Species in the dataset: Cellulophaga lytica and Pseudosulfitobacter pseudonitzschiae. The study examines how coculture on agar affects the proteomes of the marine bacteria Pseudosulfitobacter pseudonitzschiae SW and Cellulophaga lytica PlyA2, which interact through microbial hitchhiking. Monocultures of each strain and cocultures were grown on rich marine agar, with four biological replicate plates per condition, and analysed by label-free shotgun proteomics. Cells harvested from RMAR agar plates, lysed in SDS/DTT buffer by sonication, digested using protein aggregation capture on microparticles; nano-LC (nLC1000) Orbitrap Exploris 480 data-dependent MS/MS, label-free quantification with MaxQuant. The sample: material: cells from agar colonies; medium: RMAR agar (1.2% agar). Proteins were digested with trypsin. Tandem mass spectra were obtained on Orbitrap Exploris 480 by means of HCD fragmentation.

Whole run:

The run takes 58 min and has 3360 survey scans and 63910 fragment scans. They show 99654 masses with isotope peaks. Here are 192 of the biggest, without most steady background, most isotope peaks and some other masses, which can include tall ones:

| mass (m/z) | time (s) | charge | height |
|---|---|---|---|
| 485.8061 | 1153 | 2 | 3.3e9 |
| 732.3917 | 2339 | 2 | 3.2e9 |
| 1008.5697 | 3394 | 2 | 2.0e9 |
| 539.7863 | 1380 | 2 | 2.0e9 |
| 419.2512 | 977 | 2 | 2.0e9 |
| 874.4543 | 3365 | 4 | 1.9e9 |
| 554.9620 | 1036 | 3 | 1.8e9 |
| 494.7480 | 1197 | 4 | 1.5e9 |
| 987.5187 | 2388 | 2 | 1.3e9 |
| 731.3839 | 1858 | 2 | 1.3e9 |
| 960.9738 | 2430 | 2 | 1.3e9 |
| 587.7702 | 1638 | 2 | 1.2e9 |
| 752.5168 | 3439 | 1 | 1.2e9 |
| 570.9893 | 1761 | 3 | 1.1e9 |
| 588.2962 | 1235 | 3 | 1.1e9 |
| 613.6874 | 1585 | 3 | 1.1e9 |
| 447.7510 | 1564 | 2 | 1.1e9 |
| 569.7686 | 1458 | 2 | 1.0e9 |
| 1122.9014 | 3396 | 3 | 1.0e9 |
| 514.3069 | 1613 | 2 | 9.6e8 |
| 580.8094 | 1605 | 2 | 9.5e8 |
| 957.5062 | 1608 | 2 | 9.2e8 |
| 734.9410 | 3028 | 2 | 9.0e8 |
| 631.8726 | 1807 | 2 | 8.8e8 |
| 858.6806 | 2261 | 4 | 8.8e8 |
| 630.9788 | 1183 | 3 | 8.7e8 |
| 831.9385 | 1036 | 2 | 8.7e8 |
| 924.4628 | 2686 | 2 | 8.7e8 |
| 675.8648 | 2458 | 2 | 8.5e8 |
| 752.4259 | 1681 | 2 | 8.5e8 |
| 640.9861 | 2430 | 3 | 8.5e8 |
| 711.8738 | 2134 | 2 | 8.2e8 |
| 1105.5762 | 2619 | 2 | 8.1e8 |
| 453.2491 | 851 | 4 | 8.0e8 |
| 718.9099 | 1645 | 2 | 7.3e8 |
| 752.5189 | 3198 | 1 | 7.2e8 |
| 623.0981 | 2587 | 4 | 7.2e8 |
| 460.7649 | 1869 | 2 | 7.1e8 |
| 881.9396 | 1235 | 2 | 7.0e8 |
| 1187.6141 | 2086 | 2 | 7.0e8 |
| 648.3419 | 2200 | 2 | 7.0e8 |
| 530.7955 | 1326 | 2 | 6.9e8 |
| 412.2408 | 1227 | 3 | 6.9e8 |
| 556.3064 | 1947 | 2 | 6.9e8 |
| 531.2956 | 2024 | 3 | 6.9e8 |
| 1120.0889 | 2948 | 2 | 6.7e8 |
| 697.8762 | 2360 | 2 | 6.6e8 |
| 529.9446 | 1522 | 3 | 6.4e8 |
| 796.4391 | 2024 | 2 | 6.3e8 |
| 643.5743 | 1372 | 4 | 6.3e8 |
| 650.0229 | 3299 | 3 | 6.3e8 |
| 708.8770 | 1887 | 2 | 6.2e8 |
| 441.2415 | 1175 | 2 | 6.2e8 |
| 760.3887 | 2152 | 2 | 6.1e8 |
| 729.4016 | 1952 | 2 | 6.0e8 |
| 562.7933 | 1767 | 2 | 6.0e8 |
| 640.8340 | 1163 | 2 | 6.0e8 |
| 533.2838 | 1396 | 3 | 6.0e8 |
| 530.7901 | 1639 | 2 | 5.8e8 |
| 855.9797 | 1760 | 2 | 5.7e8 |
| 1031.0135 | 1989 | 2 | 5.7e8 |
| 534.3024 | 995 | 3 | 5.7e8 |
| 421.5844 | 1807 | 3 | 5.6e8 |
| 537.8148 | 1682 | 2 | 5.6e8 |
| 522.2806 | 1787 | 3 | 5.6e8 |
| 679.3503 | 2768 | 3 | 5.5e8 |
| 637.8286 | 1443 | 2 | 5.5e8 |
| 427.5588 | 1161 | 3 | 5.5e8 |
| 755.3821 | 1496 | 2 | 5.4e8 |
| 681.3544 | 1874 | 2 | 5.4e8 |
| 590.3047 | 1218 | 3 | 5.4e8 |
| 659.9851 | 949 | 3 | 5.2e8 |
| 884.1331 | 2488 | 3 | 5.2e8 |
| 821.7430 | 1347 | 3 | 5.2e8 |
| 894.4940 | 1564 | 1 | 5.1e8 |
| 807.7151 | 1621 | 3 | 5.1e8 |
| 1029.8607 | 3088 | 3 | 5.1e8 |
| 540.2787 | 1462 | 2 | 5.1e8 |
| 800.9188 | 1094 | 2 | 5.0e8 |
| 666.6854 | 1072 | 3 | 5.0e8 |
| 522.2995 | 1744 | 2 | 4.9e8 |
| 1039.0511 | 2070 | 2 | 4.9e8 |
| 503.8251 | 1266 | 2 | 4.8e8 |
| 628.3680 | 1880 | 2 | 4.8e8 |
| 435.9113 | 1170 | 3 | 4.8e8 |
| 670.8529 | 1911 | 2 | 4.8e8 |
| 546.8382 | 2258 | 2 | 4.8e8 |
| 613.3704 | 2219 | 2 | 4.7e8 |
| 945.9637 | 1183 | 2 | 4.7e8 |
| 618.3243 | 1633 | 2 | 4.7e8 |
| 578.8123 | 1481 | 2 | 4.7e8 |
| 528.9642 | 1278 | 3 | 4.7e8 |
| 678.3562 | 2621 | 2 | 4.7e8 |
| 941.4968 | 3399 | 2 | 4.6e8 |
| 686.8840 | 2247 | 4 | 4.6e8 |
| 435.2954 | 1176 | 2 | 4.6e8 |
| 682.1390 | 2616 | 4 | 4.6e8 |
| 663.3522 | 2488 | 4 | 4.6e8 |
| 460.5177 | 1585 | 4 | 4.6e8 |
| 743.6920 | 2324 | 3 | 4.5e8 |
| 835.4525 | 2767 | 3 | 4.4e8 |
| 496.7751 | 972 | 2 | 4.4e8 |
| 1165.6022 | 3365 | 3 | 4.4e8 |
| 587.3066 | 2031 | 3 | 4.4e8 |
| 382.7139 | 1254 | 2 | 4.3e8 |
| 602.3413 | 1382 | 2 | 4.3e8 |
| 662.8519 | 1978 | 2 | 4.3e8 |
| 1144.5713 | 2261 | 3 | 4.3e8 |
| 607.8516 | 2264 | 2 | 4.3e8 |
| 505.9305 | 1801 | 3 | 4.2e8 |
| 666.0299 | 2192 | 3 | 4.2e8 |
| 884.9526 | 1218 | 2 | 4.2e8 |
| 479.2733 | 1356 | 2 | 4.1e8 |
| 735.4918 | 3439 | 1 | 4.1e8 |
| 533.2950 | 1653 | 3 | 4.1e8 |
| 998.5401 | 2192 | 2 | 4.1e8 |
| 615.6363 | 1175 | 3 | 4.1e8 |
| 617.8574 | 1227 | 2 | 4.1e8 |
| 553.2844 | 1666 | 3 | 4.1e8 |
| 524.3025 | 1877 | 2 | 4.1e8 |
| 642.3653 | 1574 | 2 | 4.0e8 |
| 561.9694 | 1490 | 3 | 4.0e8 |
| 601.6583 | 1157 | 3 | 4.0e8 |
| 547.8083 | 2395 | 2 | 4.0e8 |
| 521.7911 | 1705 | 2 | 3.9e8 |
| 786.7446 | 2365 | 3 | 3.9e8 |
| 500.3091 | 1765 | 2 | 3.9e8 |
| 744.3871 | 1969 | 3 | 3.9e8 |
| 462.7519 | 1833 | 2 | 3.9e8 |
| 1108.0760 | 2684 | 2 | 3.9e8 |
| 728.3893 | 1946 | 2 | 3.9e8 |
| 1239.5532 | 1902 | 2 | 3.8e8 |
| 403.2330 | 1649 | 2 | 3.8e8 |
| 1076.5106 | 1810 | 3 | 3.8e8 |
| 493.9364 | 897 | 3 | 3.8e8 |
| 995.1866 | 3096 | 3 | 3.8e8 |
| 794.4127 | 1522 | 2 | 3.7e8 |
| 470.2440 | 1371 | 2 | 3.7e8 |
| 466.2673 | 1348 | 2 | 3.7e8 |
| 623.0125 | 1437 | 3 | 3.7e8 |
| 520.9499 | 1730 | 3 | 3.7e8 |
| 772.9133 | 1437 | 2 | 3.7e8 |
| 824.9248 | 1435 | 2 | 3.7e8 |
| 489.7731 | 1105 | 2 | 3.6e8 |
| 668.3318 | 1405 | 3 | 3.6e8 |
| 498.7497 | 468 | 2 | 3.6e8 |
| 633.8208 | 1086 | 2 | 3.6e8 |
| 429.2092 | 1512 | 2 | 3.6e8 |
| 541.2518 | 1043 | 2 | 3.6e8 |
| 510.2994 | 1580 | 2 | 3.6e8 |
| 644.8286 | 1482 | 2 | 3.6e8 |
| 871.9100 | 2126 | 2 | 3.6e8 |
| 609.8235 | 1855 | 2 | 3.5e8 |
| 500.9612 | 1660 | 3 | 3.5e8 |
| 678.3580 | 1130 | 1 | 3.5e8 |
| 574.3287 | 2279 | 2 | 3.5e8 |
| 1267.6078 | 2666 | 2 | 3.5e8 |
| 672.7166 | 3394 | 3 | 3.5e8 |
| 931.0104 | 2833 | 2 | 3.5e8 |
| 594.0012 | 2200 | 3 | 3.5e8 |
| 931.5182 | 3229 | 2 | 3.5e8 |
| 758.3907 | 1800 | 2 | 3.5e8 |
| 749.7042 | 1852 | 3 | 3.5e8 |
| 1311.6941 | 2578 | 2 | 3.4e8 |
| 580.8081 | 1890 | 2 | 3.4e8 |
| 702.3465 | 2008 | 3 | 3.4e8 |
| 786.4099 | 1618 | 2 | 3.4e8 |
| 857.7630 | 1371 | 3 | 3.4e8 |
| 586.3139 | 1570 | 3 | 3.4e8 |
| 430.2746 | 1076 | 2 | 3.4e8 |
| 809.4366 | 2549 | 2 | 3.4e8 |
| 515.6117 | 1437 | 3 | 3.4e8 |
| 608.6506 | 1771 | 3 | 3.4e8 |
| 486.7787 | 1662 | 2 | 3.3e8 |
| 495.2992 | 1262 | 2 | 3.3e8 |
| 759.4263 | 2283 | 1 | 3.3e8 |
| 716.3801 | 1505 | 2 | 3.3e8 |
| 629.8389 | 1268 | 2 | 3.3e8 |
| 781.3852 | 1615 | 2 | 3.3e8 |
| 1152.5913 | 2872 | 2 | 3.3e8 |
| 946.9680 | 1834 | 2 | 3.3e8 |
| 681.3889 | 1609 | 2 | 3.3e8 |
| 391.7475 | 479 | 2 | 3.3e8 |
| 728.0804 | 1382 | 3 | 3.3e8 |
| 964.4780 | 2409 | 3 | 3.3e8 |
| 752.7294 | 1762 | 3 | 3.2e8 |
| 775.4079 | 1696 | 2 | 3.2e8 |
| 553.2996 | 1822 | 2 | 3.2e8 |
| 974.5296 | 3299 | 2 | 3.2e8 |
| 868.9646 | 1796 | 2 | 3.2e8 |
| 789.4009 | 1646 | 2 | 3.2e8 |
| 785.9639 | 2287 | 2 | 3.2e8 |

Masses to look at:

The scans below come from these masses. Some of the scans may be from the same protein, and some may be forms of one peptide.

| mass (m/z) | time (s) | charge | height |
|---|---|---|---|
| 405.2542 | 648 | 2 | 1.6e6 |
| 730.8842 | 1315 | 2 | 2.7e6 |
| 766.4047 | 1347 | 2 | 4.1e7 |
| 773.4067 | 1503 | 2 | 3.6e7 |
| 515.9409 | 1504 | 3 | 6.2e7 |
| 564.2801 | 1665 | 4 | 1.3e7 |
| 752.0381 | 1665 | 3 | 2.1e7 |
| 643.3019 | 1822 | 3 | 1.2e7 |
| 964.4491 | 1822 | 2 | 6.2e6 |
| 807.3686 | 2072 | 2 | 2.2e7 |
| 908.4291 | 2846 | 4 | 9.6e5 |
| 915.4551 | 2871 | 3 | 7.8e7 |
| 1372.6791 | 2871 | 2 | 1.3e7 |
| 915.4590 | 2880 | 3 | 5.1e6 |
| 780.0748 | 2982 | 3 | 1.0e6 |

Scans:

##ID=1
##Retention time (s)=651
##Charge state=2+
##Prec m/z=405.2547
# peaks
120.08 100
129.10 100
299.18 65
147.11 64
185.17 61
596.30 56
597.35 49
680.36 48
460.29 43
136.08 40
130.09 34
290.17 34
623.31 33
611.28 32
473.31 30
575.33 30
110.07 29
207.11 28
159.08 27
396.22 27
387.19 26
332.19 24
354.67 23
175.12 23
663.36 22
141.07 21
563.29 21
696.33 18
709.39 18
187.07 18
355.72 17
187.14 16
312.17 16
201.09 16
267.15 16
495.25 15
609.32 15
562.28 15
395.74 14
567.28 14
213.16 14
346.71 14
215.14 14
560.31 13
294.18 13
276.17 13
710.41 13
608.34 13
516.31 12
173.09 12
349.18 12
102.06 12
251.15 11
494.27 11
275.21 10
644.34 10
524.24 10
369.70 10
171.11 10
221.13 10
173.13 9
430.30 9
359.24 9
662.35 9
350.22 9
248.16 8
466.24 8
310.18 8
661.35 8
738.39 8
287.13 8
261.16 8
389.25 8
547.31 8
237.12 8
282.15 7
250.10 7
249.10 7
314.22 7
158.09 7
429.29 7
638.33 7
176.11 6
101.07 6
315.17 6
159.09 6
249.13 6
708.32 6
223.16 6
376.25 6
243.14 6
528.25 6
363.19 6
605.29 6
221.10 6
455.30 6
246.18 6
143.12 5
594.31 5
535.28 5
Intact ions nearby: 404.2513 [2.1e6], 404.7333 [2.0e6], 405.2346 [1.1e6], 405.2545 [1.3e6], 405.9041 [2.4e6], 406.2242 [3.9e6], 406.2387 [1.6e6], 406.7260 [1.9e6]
Match: unassigned

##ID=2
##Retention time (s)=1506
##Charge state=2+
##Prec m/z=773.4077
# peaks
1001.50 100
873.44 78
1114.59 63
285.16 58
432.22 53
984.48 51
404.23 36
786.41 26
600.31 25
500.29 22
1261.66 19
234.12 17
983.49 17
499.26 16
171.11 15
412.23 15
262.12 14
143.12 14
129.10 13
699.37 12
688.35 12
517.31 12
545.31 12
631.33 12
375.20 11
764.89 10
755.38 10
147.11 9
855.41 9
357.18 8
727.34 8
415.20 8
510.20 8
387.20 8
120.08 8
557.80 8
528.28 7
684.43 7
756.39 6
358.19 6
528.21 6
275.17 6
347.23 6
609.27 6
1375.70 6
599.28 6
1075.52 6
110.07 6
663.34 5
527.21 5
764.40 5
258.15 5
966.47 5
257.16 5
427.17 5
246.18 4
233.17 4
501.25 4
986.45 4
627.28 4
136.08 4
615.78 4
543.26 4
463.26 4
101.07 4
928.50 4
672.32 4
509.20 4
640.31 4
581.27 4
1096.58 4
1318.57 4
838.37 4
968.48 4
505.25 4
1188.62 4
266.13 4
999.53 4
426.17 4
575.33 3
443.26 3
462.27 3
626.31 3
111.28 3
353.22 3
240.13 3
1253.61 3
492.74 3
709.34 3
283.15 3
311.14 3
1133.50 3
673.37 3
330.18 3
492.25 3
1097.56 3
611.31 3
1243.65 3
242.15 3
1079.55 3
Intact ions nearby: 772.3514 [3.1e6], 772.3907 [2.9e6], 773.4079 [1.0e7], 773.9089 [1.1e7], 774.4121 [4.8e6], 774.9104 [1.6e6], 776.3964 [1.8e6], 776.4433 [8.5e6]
Match: GLNFIQSSVTSHQK [0.99]
Fragment ions:
101.07: immonium Q
110.07: immonium H
120.08: immonium F
129.10: y(1)-H2O
143.12: a(2)
147.11: y(1)
171.11: b(2)
234.12: internal-NF-CO
242.15: internal-IQ
257.16: a(3)
258.15: y(2)-NH3
262.12: internal-NF
266.13: internal-HQ
275.17: y(2)
285.16: b(3)
375.20: internal-LNF
404.23: a(4)
412.23: y(3)
415.20: b(4)-NH3
432.22: b(4)
492.25: y(9)-H2O++
492.74: y(9)-NH3++
499.26: y(4)
501.25: y(9)++
517.31: a(5)
528.28: b(5)-NH3
545.31: b(5)
557.80: y(10)++
600.31: y(5)
631.33: y(11)++
673.37: b(6)
688.35: y(12)++
699.37: y(6)
764.40: precursor-H2O++
764.89: precursor-NH3++
786.41: y(7)
873.44: y(8)
983.49: y(9)-H2O
984.48: y(9)-NH3
1001.50: y(9)
1096.58: y(10)-H2O
1097.56: y(10)-NH3
1114.59: y(10)
1243.65: y(11)-H2O
1261.66: y(11)
1375.70: y(12)

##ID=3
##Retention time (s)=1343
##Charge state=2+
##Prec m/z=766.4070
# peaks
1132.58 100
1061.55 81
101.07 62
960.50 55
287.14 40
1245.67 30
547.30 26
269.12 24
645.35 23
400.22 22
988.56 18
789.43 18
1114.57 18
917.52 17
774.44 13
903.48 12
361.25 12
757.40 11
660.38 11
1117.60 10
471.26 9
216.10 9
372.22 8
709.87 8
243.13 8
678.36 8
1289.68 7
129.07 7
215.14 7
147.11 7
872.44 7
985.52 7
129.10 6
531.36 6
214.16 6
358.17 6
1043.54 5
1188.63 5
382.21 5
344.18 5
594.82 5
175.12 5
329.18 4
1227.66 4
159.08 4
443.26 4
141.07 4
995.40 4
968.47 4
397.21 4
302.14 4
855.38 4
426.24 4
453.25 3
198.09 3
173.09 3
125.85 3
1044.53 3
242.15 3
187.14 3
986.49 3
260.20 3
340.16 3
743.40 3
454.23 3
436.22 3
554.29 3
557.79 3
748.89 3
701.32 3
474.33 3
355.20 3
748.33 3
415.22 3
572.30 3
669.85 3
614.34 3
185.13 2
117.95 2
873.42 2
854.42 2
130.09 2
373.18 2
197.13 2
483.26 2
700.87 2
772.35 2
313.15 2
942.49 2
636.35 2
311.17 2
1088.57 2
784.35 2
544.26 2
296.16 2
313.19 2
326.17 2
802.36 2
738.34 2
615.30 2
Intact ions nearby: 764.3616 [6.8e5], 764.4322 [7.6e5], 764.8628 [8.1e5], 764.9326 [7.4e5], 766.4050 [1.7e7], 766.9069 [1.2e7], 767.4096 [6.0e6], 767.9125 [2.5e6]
Match: ASQIATGEENGLTIK [0.98]
Fragment ions:
101.07: immonium Q
129.10: y(1)-H2O
130.09: y(1)-NH3
141.07: b(2)-H2O
147.11: y(1)
159.08: b(2)
173.09: internal-AT
185.13: internal-IA
187.14: internal-LT-CO
197.13: internal-LT-H2O
198.09: internal-SQ-H2O
214.16: internal-QI-CO
215.14: internal-LT
216.10: internal-SQ
242.15: internal-QI
260.20: y(2)
269.12: b(3)-H2O
287.14: b(3)
311.17: internal-SQI-H2O
313.19: internal-QIA
329.18: internal-SQI
361.25: y(3)
372.22: a(4)
382.21: b(4)-H2O
400.22: b(4)
443.26: a(5)
453.25: b(5)-H2O
454.23: b(5)-NH3
471.26: b(5)
474.33: y(4)
554.29: b(6)-H2O
557.79: y(11)-H2O++
572.30: b(6)
614.34: y(12)-H2O++
678.36: y(13)-H2O++
757.40: precursor-H2O++
774.44: y(7)
903.48: y(8)
942.49: y(9)-H2O
960.50: y(9)
1043.54: y(10)-H2O
1044.53: y(10)-NH3
1061.55: y(10)
1114.57: y(11)-H2O
1132.58: y(11)
1227.66: y(12)-H2O
1245.67: y(12)

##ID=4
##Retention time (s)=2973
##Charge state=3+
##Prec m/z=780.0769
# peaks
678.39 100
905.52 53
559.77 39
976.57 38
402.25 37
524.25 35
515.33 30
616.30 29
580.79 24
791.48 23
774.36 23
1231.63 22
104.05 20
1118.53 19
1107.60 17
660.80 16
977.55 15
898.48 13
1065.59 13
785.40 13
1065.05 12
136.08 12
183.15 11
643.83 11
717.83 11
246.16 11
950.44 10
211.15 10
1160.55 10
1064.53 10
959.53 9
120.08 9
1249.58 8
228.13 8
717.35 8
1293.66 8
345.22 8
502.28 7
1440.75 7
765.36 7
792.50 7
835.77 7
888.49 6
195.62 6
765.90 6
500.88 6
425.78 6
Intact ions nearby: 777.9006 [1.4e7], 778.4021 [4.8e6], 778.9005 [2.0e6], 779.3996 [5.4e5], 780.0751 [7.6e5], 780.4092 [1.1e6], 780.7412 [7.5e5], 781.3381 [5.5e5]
Match: LPPGHPEGIFDAMANIYLGVAR [0.99]
Fragment ions:
104.05: immonium M
120.08: immonium F
136.08: immonium Y
183.15: a(2)
211.15: b(2)
228.13: internal-NI
246.16: y(2)
402.25: y(4)
502.28: b(5)
515.33: y(5)
580.79: b(11)++
616.30: b(12)++
678.39: y(6)
717.35: b(14)++
765.36: b(15)-H2O++
774.36: b(15)++
785.40: b(8)
791.48: y(7)
888.49: y(8)-NH3
898.48: b(9)
905.52: y(8)
959.53: y(9)-NH3
976.57: y(9)
1064.53: y(20)++
1107.60: y(10)
1231.63: b(12)
1293.66: y(12)
1440.75: y(13)

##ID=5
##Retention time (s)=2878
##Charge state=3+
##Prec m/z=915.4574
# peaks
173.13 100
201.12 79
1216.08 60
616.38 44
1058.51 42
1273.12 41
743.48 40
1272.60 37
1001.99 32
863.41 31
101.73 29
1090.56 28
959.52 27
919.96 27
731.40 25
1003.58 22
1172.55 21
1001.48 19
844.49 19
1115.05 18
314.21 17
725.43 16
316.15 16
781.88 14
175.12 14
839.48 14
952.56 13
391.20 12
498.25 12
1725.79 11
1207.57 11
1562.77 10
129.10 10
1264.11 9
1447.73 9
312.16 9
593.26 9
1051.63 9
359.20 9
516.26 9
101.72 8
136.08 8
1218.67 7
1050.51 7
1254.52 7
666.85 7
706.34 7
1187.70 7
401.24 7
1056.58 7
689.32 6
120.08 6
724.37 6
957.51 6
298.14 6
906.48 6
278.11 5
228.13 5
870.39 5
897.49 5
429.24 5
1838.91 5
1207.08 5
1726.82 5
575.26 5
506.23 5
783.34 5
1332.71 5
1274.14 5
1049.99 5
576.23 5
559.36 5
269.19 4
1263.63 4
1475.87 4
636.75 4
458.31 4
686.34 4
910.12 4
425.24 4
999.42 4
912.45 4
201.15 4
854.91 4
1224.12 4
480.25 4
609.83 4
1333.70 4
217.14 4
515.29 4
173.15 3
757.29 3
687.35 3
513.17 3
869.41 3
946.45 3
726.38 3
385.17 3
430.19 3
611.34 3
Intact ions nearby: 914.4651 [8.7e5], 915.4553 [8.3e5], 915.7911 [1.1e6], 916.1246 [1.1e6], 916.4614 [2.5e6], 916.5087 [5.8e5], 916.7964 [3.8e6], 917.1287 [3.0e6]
Match: SLLSDLNYLYDDNKMDIDGTALVR [0.99]
Fragment ions:
136.08: immonium Y
173.13: a(2)
175.12: y(1)
201.12: b(2)
228.13: internal-LN
278.11: internal-NY
298.14: internal-LSD-H2O
314.21: b(3)
316.15: internal-LSD
391.20: internal-LNY
401.24: b(4)
429.24: internal-LLSD
430.19: internal-SDLN
458.31: y(4)
498.25: b(5)-H2O
506.23: internal-DLNY
516.26: b(5)
559.36: y(5)
609.83: y(11)++
611.34: b(6)-H2O
616.38: y(6)
666.85: y(12)++
724.37: y(13)++
731.40: y(7)
781.88: y(14)++
844.49: y(8)
854.91: y(15)-NH3++
863.41: y(15)++
919.96: y(16)++
959.52: y(9)
1001.48: y(17)++
1001.99: y(17)++ isotope
1049.99: y(18)-NH3++
1058.51: y(18)++
1090.56: y(10)
1115.05: y(19)++
1172.55: y(20)++
1207.08: y(21)-H2O++
1207.57: y(21)-NH3++
1216.08: y(21)++
1218.67: y(11)
1263.63: y(22)-H2O++
1264.11: y(22)-NH3++
1332.71: y(12)
1447.73: y(13)
1562.77: y(14)
1725.79: y(15)
1838.91: y(16)
Further peaks fit a co-eluting peptide: MLGKVDELAVTTDSVAIPFVLGETIK (3+), giving b(9) 957.51, y(9) 1003.58, b(10) 1056.58, y(11) 1187.70

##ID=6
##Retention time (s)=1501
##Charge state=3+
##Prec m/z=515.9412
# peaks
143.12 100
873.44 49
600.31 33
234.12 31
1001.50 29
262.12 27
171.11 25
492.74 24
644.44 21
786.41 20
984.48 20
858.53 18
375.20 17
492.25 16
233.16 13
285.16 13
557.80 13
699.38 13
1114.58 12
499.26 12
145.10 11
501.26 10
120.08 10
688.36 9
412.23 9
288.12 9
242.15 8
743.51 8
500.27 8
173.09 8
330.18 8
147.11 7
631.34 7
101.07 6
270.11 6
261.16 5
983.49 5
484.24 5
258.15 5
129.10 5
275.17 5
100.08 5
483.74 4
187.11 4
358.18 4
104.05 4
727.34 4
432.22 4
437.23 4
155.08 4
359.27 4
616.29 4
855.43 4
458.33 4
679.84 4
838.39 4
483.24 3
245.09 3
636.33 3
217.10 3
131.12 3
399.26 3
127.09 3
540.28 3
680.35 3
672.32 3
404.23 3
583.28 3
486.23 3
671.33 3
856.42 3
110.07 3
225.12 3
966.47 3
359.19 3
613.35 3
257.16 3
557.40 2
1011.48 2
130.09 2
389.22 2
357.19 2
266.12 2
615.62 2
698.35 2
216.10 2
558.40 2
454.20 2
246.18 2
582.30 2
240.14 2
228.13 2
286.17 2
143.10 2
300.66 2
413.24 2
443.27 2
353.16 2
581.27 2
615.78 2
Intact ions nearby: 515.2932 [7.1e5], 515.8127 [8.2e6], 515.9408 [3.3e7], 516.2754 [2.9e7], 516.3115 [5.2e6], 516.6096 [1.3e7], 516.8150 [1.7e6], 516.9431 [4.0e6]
The same neutral mass as scan 2, in a different charge state and at about the same time. The peaks in common include scan 2's y(7), y(8), y(9), y(9)++, y(10), y(10)++, y(11)++ and y(12)++.
Match: GLNFIQSSVTSHQK [0.99]
Fragment ions:
101.07: immonium Q
110.07: immonium H
120.08: immonium F
129.10: y(1)-H2O
130.09: y(1)-NH3
143.12: a(2)
147.11: y(1)
171.11: b(2)
187.11: internal-SV
216.10: internal-QS
228.13: internal-LN
233.16: internal-FI-CO
234.12: internal-NF-CO
242.15: internal-IQ
257.16: a(3)
258.15: y(2)-NH3
261.16: internal-FI
262.12: internal-NF
266.12: internal-HQ
275.17: y(2)
285.16: b(3)
300.66: y(5)++
353.16: internal-SHQ
375.20: internal-LNF
389.22: internal-FIQ
404.23: a(4)
412.23: y(3)
432.22: b(4)
437.23: y(8)++
492.25: y(9)-H2O++
492.74: y(9)-NH3++
499.26: y(4)
501.26: y(9)++
557.80: y(10)++
582.30: y(5)-H2O
583.28: y(5)-NH3
600.31: y(5)
631.34: y(11)++
636.33: b(12)++
679.84: y(12)-NH3++
688.36: y(12)++
699.38: y(6)
786.41: y(7)
855.43: y(8)-H2O
856.42: y(8)-NH3
873.44: y(8)
983.49: y(9)-H2O
984.48: y(9)-NH3
1001.50: y(9)
1114.58: y(10)
Further peaks fit a co-eluting peptide: ATDVSVVLVK (2+), giving b(2) 173.09, y(2) 246.18, b(3) 288.12, y(3) 359.27, y(4) 458.33, y(5) 557.40, y(6) 644.44, y(8) 858.53

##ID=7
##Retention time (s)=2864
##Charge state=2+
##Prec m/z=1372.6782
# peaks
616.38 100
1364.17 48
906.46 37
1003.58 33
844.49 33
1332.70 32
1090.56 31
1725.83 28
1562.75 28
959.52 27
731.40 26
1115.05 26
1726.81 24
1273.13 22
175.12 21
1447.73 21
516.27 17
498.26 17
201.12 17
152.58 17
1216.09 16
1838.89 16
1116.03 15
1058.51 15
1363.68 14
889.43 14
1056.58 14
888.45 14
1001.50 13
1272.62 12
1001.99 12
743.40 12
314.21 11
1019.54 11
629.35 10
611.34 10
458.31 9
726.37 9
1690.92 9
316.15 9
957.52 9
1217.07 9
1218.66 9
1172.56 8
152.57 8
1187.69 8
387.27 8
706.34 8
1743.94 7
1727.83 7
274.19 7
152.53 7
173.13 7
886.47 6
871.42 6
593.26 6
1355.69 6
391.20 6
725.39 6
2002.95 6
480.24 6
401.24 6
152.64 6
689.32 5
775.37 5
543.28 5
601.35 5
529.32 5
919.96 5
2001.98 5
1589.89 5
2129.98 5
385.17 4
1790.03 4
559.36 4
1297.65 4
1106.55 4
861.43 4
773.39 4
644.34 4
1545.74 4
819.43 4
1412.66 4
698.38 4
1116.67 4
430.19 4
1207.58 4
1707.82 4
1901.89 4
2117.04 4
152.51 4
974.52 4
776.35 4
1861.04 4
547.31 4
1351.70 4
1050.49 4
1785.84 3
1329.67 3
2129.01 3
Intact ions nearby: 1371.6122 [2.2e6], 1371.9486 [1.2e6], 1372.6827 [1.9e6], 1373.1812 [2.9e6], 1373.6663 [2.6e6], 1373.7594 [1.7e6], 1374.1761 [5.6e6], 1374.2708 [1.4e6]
Same neutral mass as scan 5, at another charge and at about the same time. The peaks in common include that scan's y(14), y(16), y(16)++, y(17)++, y(18)++, y(19)++, y(20)++ and y(21)++.
Match: SLLSDLNYLYDDNKMDIDGTALVR [0.99]
Fragment ions:
173.13: a(2)
175.12: y(1)
201.12: b(2)
274.19: y(2)
314.21: b(3)
316.15: internal-LSD
387.27: y(3)
391.20: internal-LNY
401.24: b(4)
430.19: internal-SDLN
458.31: y(4)
498.26: b(5)-H2O
516.27: b(5)
559.36: y(5)
611.34: b(6)-H2O
616.38: y(6)
629.35: b(6)
725.39: b(7)-H2O
726.37: b(7)-NH3
731.40: y(7)
743.40: b(7)
844.49: y(8)
888.45: b(8)-H2O
889.43: b(8)-NH3
906.46: b(8)
919.96: y(16)++
959.52: y(9)
1001.50: y(17)++
1019.54: b(9)
1058.51: y(18)++
1090.56: y(10)
1106.55: y(19)-NH3++
1115.05: y(19)++
1172.56: y(20)++
1207.58: y(21)-NH3++
1216.09: y(21)++
1218.66: y(11)
1272.62: y(22)++
1273.13: y(22)++ isotope
1297.65: b(11)
1332.70: y(12)
1363.68: precursor-H2O++
1364.17: precursor-NH3++
1412.66: b(12)
1447.73: y(13)
1545.74: y(14)-NH3
1562.75: y(14)
1707.82: y(15)-H2O
1725.83: y(15)
1785.84: b(15)
1838.89: y(16)
2001.98: y(17)
2129.01: b(18)

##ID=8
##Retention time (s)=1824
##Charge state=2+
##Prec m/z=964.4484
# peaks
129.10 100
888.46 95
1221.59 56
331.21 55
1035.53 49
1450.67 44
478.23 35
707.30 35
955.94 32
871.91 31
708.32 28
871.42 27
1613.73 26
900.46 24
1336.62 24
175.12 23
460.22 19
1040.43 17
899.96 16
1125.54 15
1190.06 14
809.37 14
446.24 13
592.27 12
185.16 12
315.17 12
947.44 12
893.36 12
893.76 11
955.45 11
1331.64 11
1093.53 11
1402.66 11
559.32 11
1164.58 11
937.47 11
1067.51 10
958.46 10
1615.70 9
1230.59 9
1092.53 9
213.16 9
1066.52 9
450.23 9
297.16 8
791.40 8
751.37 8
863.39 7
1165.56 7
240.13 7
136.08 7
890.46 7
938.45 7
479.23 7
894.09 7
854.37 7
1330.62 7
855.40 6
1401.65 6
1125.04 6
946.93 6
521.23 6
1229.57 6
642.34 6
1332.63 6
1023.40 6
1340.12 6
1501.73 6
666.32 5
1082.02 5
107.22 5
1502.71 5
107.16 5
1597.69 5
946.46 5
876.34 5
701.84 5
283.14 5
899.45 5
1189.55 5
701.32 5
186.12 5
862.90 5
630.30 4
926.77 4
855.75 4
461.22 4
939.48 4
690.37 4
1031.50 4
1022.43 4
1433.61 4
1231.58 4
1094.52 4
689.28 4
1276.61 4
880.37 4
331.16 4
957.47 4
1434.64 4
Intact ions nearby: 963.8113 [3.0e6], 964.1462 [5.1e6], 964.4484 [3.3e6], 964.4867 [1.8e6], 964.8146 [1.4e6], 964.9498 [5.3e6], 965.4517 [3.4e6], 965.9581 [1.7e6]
Match: GEKYNDGEFPTMLDGVR [0.99]
Fragment ions:
136.08: immonium Y
175.12: y(1)
297.16: b(3)-H2O
315.17: b(3)
331.21: y(3)
446.24: y(4)
450.23: a(4)
460.22: b(4)-H2O
478.23: b(4)
521.23: internal-KYND
559.32: y(5)
592.27: b(5)
689.28: b(6)-H2O
707.30: b(6)
791.40: y(7)
862.90: y(15)-NH3++
863.39: y(15)-NH3++ isotope
871.42: y(15)++
871.91: y(15)++ isotope
876.34: b(8)-NH3
888.46: y(8)
893.36: b(8)
955.45: precursor-H2O++
955.94: precursor-NH3++
1022.43: b(9)-H2O
1023.40: b(9)-NH3
1035.53: y(9)
1040.43: b(9)
1164.58: y(10)
1221.59: y(11)
1336.62: y(12)
1450.67: y(13)
1597.69: b(14)
1613.73: y(14)

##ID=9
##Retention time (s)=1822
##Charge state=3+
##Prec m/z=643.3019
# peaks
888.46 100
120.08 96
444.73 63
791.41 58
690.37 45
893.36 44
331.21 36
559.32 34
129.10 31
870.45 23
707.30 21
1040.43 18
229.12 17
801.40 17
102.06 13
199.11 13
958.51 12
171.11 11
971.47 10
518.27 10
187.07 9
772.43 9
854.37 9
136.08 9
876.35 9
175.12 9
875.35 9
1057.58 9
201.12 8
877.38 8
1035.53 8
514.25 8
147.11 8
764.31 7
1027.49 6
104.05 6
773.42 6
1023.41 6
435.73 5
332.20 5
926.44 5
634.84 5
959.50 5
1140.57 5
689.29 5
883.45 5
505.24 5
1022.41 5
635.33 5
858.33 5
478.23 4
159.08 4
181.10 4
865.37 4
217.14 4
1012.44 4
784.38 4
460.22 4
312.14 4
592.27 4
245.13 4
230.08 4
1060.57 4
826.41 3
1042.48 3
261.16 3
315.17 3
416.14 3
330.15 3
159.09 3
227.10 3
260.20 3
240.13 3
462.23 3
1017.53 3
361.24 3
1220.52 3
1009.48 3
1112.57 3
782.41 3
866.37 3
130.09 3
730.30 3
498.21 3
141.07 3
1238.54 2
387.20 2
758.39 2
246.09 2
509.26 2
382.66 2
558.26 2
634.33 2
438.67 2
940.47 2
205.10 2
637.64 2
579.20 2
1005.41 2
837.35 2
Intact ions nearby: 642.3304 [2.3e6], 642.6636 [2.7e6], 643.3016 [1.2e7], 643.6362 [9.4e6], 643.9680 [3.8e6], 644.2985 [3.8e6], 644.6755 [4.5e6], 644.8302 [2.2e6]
Same neutral mass as scan 8, at another charge and at about the same time. Recurring here: scan 8's b(8), b(9), y(1), y(3), y(5), y(7), y(8) and y(9).
Match: GEKYNDGEFPTMLDGVR [0.99]
Fragment ions:
102.06: immonium E
104.05: immonium M
120.08: immonium F
136.08: immonium Y
159.08: a(2)
171.11: internal-PT-CO
175.12: y(1)
181.10: internal-PT-H2O
187.07: b(2)
199.11: internal-PT
201.12: internal-LD-CO
217.14: internal-FP-CO
229.12: internal-LD
230.08: internal-ND
245.13: internal-FP
312.14: internal-PTM-H2O
315.17: b(3)
330.15: internal-PTM
331.21: y(3)
382.66: b(7)++
387.20: y(7)-H2O++
416.14: internal-NDGE
435.73: y(8)-H2O++
438.67: b(8)-NH3++
444.73: y(8)++
460.22: b(4)-H2O
478.23: b(4)
509.26: y(9)-H2O++
518.27: y(9)++
558.26: internal-PTMLD
559.32: y(5)
592.27: b(5)
689.29: b(6)-H2O
690.37: y(6)
707.30: b(6)
764.31: b(7)
791.41: y(7)
865.37: a(8)
870.45: y(8)-H2O
875.35: b(8)-H2O
876.35: b(8)-NH3
888.46: y(8)
893.36: b(8)
1012.44: a(9)
1022.41: b(9)-H2O
1023.41: b(9)-NH3
1035.53: y(9)
1040.43: b(9)
1220.52: b(11)-H2O
1238.54: b(11)

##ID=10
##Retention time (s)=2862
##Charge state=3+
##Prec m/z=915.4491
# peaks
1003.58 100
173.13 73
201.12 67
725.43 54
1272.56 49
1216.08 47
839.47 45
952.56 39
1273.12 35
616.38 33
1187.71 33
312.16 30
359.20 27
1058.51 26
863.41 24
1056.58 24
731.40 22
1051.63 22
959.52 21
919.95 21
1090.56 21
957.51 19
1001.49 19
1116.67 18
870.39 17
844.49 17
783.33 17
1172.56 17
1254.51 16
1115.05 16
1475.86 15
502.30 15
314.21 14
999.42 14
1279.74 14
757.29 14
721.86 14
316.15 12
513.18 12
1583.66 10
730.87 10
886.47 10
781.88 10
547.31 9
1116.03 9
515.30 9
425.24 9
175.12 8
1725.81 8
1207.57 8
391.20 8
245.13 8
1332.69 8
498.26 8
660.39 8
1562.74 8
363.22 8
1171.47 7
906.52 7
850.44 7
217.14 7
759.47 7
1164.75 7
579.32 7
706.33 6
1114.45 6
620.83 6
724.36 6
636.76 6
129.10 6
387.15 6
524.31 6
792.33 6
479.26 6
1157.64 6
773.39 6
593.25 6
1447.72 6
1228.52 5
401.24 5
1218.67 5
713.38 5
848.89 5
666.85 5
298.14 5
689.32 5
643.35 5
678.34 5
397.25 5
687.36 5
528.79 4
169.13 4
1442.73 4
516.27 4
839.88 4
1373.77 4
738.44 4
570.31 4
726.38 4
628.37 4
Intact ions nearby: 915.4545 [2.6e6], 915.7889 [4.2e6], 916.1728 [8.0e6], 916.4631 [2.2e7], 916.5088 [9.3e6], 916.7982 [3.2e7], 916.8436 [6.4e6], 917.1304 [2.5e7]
The same neutral mass as scan 7, at another charge and at about the same time. The peaks in common include scan 7's y(14), y(15), y(16)++, y(17)++, y(18)++, y(19)++, y(20)++ and y(21)++.
Match: SLLSDLNYLYDDNKMDIDGTALVR [0.90]
Fragment ions:
173.13: a(2)
175.12: y(1)
201.12: b(2)
298.14: internal-LSD-H2O
314.21: b(3)
316.15: internal-LSD
391.20: internal-LNY
401.24: b(4)
498.26: b(5)-H2O
516.27: b(5)
616.38: y(6)
666.85: y(12)++
724.36: y(13)++
731.40: y(7)
781.88: y(14)++
844.49: y(8)
863.41: y(15)++
919.95: y(16)++
959.52: y(9)
1001.49: y(17)++
1058.51: y(18)++
1090.56: y(10)
1115.05: y(19)++
1172.56: y(20)++
1207.57: y(21)-NH3++
1216.08: y(21)++
1218.67: y(11)
1332.69: y(12)
1447.72: y(13)
1562.74: y(14)
1725.81: y(15)
Further peaks fit a co-eluting peptide: MLGKVDELAVTTDSVAIPFVLGETIK (3+), giving b(2) 245.13, y(5) 547.31, y(6) 660.39, b(7) 773.39, b(8) 886.47, b(9) 957.51, y(9) 1003.58, b(10) 1056.58, y(10) 1116.67, y(11) 1187.71

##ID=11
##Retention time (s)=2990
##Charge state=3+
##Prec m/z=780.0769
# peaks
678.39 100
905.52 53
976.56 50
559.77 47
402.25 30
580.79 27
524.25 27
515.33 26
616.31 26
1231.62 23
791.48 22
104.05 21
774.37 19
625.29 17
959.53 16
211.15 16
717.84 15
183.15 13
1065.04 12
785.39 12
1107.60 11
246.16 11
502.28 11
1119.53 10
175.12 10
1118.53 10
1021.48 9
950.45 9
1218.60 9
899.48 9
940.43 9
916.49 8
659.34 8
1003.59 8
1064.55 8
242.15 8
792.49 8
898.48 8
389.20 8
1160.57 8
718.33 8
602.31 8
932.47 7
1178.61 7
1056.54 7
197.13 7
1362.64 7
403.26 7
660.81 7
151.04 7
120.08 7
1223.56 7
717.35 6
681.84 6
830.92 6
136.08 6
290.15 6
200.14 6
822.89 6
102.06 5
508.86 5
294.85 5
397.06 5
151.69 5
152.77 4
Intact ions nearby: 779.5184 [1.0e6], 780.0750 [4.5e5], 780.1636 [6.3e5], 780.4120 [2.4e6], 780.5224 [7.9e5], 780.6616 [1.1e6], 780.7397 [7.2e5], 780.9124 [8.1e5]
The same precursor as scan 4 and at about the same time. Recurring here: scan 4's y(4), y(5), y(6), y(7), y(8), y(9), y(10) and y(20)++.
Match: LPPGHPEGIFDAMANIYLGVAR [0.99]
Fragment ions:
102.06: immonium E
104.05: immonium M
120.08: immonium F
136.08: immonium Y
175.12: y(1)
183.15: a(2)
211.15: b(2)
246.16: y(2)
389.20: internal-PPGH
402.25: y(4)
502.28: b(5)
515.33: y(5)
580.79: b(11)++
616.31: b(12)++
678.39: y(6)
681.84: b(13)++
717.35: b(14)++
774.37: b(15)++
785.39: b(8)
791.48: y(7)
830.92: b(16)++
898.48: b(9)
899.48: b(9) isotope
905.52: y(8)
959.53: y(9)-NH3
976.56: y(9)
1064.55: y(20)++
1065.04: y(20)++ isotope
1107.60: y(10)
1160.57: b(11)
1231.62: b(12)
1362.64: b(13)

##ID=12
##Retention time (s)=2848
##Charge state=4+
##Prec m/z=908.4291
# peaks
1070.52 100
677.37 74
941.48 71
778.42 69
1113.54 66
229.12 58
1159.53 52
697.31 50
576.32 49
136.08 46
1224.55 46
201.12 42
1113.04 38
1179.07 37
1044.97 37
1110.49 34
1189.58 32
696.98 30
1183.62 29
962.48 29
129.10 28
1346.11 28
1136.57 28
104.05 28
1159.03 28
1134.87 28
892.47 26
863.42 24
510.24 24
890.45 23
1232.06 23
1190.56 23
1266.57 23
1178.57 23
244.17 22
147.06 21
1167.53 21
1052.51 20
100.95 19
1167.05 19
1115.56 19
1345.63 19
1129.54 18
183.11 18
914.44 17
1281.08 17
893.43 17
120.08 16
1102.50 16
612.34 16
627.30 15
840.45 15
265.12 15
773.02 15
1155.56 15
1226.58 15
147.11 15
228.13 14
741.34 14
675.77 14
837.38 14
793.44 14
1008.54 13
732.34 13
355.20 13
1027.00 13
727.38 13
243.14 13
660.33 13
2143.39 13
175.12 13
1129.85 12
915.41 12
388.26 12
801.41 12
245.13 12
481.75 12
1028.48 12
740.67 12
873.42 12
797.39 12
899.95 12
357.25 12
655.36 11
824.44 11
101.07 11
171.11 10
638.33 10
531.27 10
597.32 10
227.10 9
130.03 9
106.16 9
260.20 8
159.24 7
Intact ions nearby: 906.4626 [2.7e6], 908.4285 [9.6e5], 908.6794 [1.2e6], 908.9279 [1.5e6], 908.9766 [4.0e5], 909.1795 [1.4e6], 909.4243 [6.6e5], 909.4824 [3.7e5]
Match: LDPEKSGISC[+71.0371]C[+71.0371]MGDIGVHAFNMIEYTTGMQIK [0.90]
Fragment ions:
101.07: immonium Q
104.05: immonium M
120.08: immonium F
129.10: y(1)-H2O
136.08: immonium Y
147.11: y(1)
171.11: internal-GI
201.12: a(2)
227.10: internal-PE
229.12: b(2)
243.14: internal-IE
260.20: y(2)
265.12: internal-YT
355.20: internal-PEK
388.26: y(3)
576.32: y(5)
612.34: internal-PEKSGI
660.33: y(6)-NH3
677.37: y(6)
773.02: b(21)+++
778.42: y(7)
837.38: b(15)-H2O++
840.45: b(8)
915.41: b(17)-H2O++
941.48: y(8)
1027.00: y(18)++
1028.48: b(19)++
1052.51: y(9)-H2O
1070.52: y(9)
1102.50: y(29)+++
1113.04: y(20)++
1113.54: y(20)++ isotope
1134.87: y(30)+++
1159.03: b(21)++
1159.53: b(21)++ isotope
1178.57: y(21)++
1179.07: y(21)++ isotope
1183.62: y(10)
1224.55: b(22)++
1281.08: b(23)++
1345.63: b(24)++

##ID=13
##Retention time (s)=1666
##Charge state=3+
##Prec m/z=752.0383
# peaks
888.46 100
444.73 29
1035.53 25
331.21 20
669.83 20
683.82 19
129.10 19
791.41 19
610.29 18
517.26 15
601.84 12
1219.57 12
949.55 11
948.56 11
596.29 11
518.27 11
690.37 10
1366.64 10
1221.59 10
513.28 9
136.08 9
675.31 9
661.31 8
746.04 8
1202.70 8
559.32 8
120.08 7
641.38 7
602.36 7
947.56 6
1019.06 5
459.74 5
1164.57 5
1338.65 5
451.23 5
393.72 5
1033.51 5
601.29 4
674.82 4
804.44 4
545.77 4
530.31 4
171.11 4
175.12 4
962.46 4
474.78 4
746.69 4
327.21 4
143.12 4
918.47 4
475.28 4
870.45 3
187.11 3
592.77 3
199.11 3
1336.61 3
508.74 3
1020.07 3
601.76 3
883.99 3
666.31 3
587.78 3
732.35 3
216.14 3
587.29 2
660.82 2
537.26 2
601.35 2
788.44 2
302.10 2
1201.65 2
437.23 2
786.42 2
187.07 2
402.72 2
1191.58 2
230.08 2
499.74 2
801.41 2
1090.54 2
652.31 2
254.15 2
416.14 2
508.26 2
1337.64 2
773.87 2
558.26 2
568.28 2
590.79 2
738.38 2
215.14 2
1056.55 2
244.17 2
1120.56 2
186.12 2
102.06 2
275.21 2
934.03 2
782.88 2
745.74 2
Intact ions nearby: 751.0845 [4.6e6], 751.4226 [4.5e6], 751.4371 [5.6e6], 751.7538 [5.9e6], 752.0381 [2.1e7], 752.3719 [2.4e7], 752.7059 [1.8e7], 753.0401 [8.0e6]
Against scan 9, this peptide measures about 326.21 Da heavier. The peaks in common include that scan's y(3), y(5), y(6), y(7), y(8), y(8)++, y(9) and y(9)++. Shifted by that mass: that scan's b(2) to 513.28 (b(5) here), b(3) to 641.38 (b(6) here), b(4) to 804.44 (b(7) here), b(5) to 918.47 (b(8) here), b(6) to 1033.51 (b(9) here).
Match: AVRGEKYNDGEFPTMLDGVR [0.99]
Fragment ions:
102.06: immonium E
120.08: immonium F
136.08: immonium Y
143.12: a(2)
171.11: b(2)
175.12: y(1)
187.07: internal-GE
199.11: internal-PT
230.08: internal-ND
302.10: internal-DGE
327.21: b(3)
331.21: y(3)
393.72: b(7)-H2O++
402.72: b(7)++
416.14: internal-NDGE
444.73: y(8)++
451.23: b(8)-NH3++
459.74: b(8)++
508.74: b(9)-NH3++
513.28: b(5)
517.26: b(9)++
518.27: y(9)++
537.26: b(10)-NH3++
545.77: b(10)++
558.26: internal-PTMLD
559.32: y(5)
601.29: b(11)-H2O++
610.29: b(11)++
641.38: b(6)
674.82: b(12)-H2O++
675.31: b(12)-NH3++
683.82: b(12)++
690.37: y(6)
732.35: b(13)++
746.04: precursor-H2O+++
773.87: b(14)-H2O++
782.88: b(14)++
786.42: b(7)-H2O
791.41: y(7)
804.44: b(7)
870.45: y(8)-H2O
888.46: y(8)
918.47: b(8)
962.46: b(17)++
1033.51: b(9)
1035.53: y(9)
1090.54: b(10)
1164.57: y(10)
1191.58: a(11)
1219.57: b(11)
1221.59: y(11)
1338.65: a(12)
1366.64: b(12)

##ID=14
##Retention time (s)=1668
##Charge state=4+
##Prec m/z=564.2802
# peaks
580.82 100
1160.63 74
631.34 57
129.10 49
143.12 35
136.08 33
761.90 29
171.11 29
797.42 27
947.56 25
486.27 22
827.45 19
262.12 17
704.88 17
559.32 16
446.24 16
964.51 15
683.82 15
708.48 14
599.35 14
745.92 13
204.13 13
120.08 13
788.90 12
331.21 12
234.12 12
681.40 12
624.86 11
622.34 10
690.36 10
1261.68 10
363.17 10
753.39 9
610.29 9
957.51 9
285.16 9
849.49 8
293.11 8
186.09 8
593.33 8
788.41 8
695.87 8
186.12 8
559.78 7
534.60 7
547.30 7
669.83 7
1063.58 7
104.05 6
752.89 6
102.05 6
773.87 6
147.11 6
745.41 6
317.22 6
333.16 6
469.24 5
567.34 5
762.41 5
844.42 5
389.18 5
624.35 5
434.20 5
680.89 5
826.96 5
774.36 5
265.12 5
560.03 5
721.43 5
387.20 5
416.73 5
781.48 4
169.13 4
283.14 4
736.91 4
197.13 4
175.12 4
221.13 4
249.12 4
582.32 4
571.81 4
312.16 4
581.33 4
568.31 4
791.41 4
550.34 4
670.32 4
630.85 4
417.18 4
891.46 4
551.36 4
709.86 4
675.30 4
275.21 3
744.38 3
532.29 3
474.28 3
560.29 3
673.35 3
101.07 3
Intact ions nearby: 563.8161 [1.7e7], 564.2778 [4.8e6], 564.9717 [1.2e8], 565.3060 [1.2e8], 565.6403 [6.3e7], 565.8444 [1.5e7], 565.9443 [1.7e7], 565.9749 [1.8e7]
The same neutral mass as scan 13, at another charge and at about the same time. The peaks in common include that scan's b(2), b(11)++, b(12)++, y(1), y(3), y(5), y(6) and y(7).
Match: AVRGEKYNDGEFPTMLDGVR [0.90]
Fragment ions:
102.05: immonium E
104.05: immonium M
120.08: immonium F
136.08: immonium Y
143.12: a(2)
171.11: b(2)
175.12: y(1)
331.21: y(3)
387.20: y(7)-H2O++
417.18: internal-MLDG
446.24: y(4)
559.32: y(5)
559.78: precursor-H2O++++
560.03: precursor-NH3++++
610.29: b(11)++
683.82: b(12)++
690.36: y(6)
773.87: b(14)-H2O++
774.36: b(14)-NH3++
791.41: y(7)
Further peaks fit a co-eluting peptide: VANFTPVDQKFEIGK (3+), giving y(1) 147.11, y(2) 204.13, b(3) 285.16, y(3) 317.22, y(5) 593.33, y(6) 721.43, b(8) 844.42, y(7) 849.49, y(8) 964.51, y(9) 1063.58, y(10) 1160.63, y(11) 1261.68

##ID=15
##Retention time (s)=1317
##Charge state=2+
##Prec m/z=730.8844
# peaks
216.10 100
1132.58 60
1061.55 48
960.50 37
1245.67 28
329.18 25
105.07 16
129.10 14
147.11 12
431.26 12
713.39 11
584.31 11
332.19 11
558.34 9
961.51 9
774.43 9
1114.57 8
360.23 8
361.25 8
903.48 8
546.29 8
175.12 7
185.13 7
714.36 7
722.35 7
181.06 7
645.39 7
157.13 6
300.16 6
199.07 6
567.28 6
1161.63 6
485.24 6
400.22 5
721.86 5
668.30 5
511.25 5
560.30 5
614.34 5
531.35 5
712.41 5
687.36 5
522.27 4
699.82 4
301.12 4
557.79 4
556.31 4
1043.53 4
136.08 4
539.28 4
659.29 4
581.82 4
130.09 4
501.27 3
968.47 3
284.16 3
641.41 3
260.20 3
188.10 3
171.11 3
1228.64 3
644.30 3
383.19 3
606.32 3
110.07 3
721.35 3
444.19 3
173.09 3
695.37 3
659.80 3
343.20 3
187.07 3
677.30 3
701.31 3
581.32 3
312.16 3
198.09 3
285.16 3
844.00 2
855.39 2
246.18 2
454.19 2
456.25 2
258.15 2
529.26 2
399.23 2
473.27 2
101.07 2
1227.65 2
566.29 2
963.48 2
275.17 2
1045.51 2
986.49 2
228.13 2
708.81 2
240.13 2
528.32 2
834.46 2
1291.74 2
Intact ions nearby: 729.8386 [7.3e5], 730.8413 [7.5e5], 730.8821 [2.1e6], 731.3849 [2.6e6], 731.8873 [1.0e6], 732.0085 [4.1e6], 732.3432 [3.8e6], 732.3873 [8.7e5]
Against scan 3, this peptide measures about 71.05 Da lighter. The peaks in common include scan 3's y(2), y(3), y(7), y(8), y(9), y(10), y(11) and y(12). Moved by the same mass: scan 3's b(4) to 329.18 (b(3) here), b(5) to 400.22 (b(4) here), b(6) to 501.27 (b(5) here).
Match: SQIATGEENGLTIK [0.99]
Fragment ions:
101.07: immonium Q
129.10: y(1)-H2O
130.09: y(1)-NH3
147.11: y(1)
157.13: internal-IA-CO
171.11: internal-GL
173.09: internal-AT
185.13: internal-IA
187.07: internal-GE
188.10: a(2)
198.09: b(2)-H2O
199.07: b(2)-NH3
216.10: b(2)
260.20: y(2)
285.16: internal-NGL
301.12: internal-ENG
312.16: b(3)-NH3
329.18: b(3)
343.20: internal-IATG
361.25: y(3)
383.19: b(4)-NH3
400.22: b(4)
501.27: b(5)
522.27: y(10)-H2O++
531.35: y(5)
557.79: y(11)-H2O++
614.34: y(12)-H2O++
645.39: y(6)
774.43: y(7)
903.48: y(8)
960.50: y(9)
1043.53: y(10)-H2O
1061.55: y(10)
1114.57: y(11)-H2O
1132.58: y(11)
1227.65: y(12)-H2O
1228.64: y(12)-NH3
1245.67: y(12)

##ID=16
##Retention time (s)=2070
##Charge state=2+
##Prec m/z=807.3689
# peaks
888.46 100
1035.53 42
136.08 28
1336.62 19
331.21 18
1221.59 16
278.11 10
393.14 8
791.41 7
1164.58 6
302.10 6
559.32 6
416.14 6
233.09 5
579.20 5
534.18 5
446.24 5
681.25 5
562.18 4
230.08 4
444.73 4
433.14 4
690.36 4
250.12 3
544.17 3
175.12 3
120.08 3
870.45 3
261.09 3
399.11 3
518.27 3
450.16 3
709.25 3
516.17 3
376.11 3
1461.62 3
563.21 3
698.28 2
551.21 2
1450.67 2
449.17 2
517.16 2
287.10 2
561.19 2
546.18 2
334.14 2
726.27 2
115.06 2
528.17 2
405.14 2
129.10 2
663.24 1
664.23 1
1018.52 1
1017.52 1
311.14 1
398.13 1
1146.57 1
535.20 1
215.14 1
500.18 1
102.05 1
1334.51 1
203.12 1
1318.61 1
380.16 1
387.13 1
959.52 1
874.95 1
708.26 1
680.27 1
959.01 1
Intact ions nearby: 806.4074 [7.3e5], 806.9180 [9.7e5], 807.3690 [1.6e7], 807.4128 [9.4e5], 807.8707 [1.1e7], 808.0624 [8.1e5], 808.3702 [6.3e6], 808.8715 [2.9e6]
Compared with scan 8, this peptide measures about 314.16 Da lighter. The peaks in common include that scan's y(5), y(7), y(8), y(9), y(10), y(11), y(12) and y(13). Shifted by that mass: scan 8's b(5) to 278.11 (b(2) here), b(6) to 393.14 (b(3) here), b(8) to 579.20 (b(5) here), b(9) to 726.27 (b(6) here).
Match: YNDGEFPTMLDGVR [0.99]
Fragment ions:
102.05: immonium E
120.08: immonium F
136.08: immonium Y
175.12: y(1)
230.08: internal-ND
250.12: a(2)
261.09: b(2)-NH3
278.11: b(2)
287.10: internal-NDG
302.10: internal-DGE
331.21: y(3)
334.14: internal-GEF
376.11: b(3)-NH3
393.14: b(3)
416.14: internal-NDGE
433.14: b(4)-NH3
444.73: y(8)++
446.24: y(4)
449.17: internal-DGEF
450.16: b(4)
518.27: y(9)++
551.21: a(5)
559.32: y(5)
561.19: b(5)-H2O
562.18: b(5)-NH3
579.20: b(5)
690.36: y(6)
698.28: a(6)
708.26: b(6)-H2O
709.25: b(6)-NH3
726.27: b(6)
791.41: y(7)
870.45: y(8)-H2O
888.46: y(8)
1017.52: y(9)-H2O
1018.52: y(9)-H2O isotope
1035.53: y(9)
1146.57: y(10)-H2O
1164.58: y(10)
1221.59: y(11)
1318.61: y(12)-H2O
1336.62: y(12)
1450.67: y(13)

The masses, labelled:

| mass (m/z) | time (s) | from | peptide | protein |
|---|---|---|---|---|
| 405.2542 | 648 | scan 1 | unlabelled | - |
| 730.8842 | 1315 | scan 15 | SQIATGEENGLTIK | Oxidoreductase domain protein (F0RAT3) |
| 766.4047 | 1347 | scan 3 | ASQIATGEENGLTIK | Oxidoreductase domain protein (F0RAT3) |
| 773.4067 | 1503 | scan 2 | GLNFIQSSVTSHQK | Oxidoreductase domain protein (F0RAT3) |
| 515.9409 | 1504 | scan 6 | GLNFIQSSVTSHQK | Oxidoreductase domain protein (F0RAT3) |
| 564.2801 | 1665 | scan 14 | AVRGEKYNDGEFPTMLDGVR | Oxidoreductase domain protein (F0RAT3) |
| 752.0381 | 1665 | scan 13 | AVRGEKYNDGEFPTMLDGVR | Oxidoreductase domain protein (F0RAT3) |
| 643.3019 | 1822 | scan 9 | GEKYNDGEFPTMLDGVR | Oxidoreductase domain protein (F0RAT3) |
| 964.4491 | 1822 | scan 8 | GEKYNDGEFPTMLDGVR | Oxidoreductase domain protein (F0RAT3) |
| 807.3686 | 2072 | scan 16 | YNDGEFPTMLDGVR | Oxidoreductase domain protein (F0RAT3) |
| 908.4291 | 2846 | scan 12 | LDPEKSGISC[+71.0371]C[+71.0371]MGDIGVHAFNMIEYTTGMQIK | Oxidoreductase domain protein (F0RAT3) |
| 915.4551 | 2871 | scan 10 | SLLSDLNYLYDDNKMDIDGTALVR | Oxidoreductase domain protein (F0RAT3) |
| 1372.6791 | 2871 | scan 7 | SLLSDLNYLYDDNKMDIDGTALVR | Oxidoreductase domain protein (F0RAT3) |
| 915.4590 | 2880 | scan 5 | SLLSDLNYLYDDNKMDIDGTALVR | Oxidoreductase domain protein (F0RAT3) |
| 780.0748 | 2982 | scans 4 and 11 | LPPGHPEGIFDAMANIYLGVAR | Oxidoreductase domain protein (F0RAT3) |

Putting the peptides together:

- Scans 2, 3, 4, 5, 6, 7, 8, 9, 10, 11, 12, 13, 14, 15 and 16: 9 peptides of Oxidoreductase domain protein (Celly_1665, F0RAT3). These scans cover residues 188-243, 254-268 and 315-370 of its 378 residues.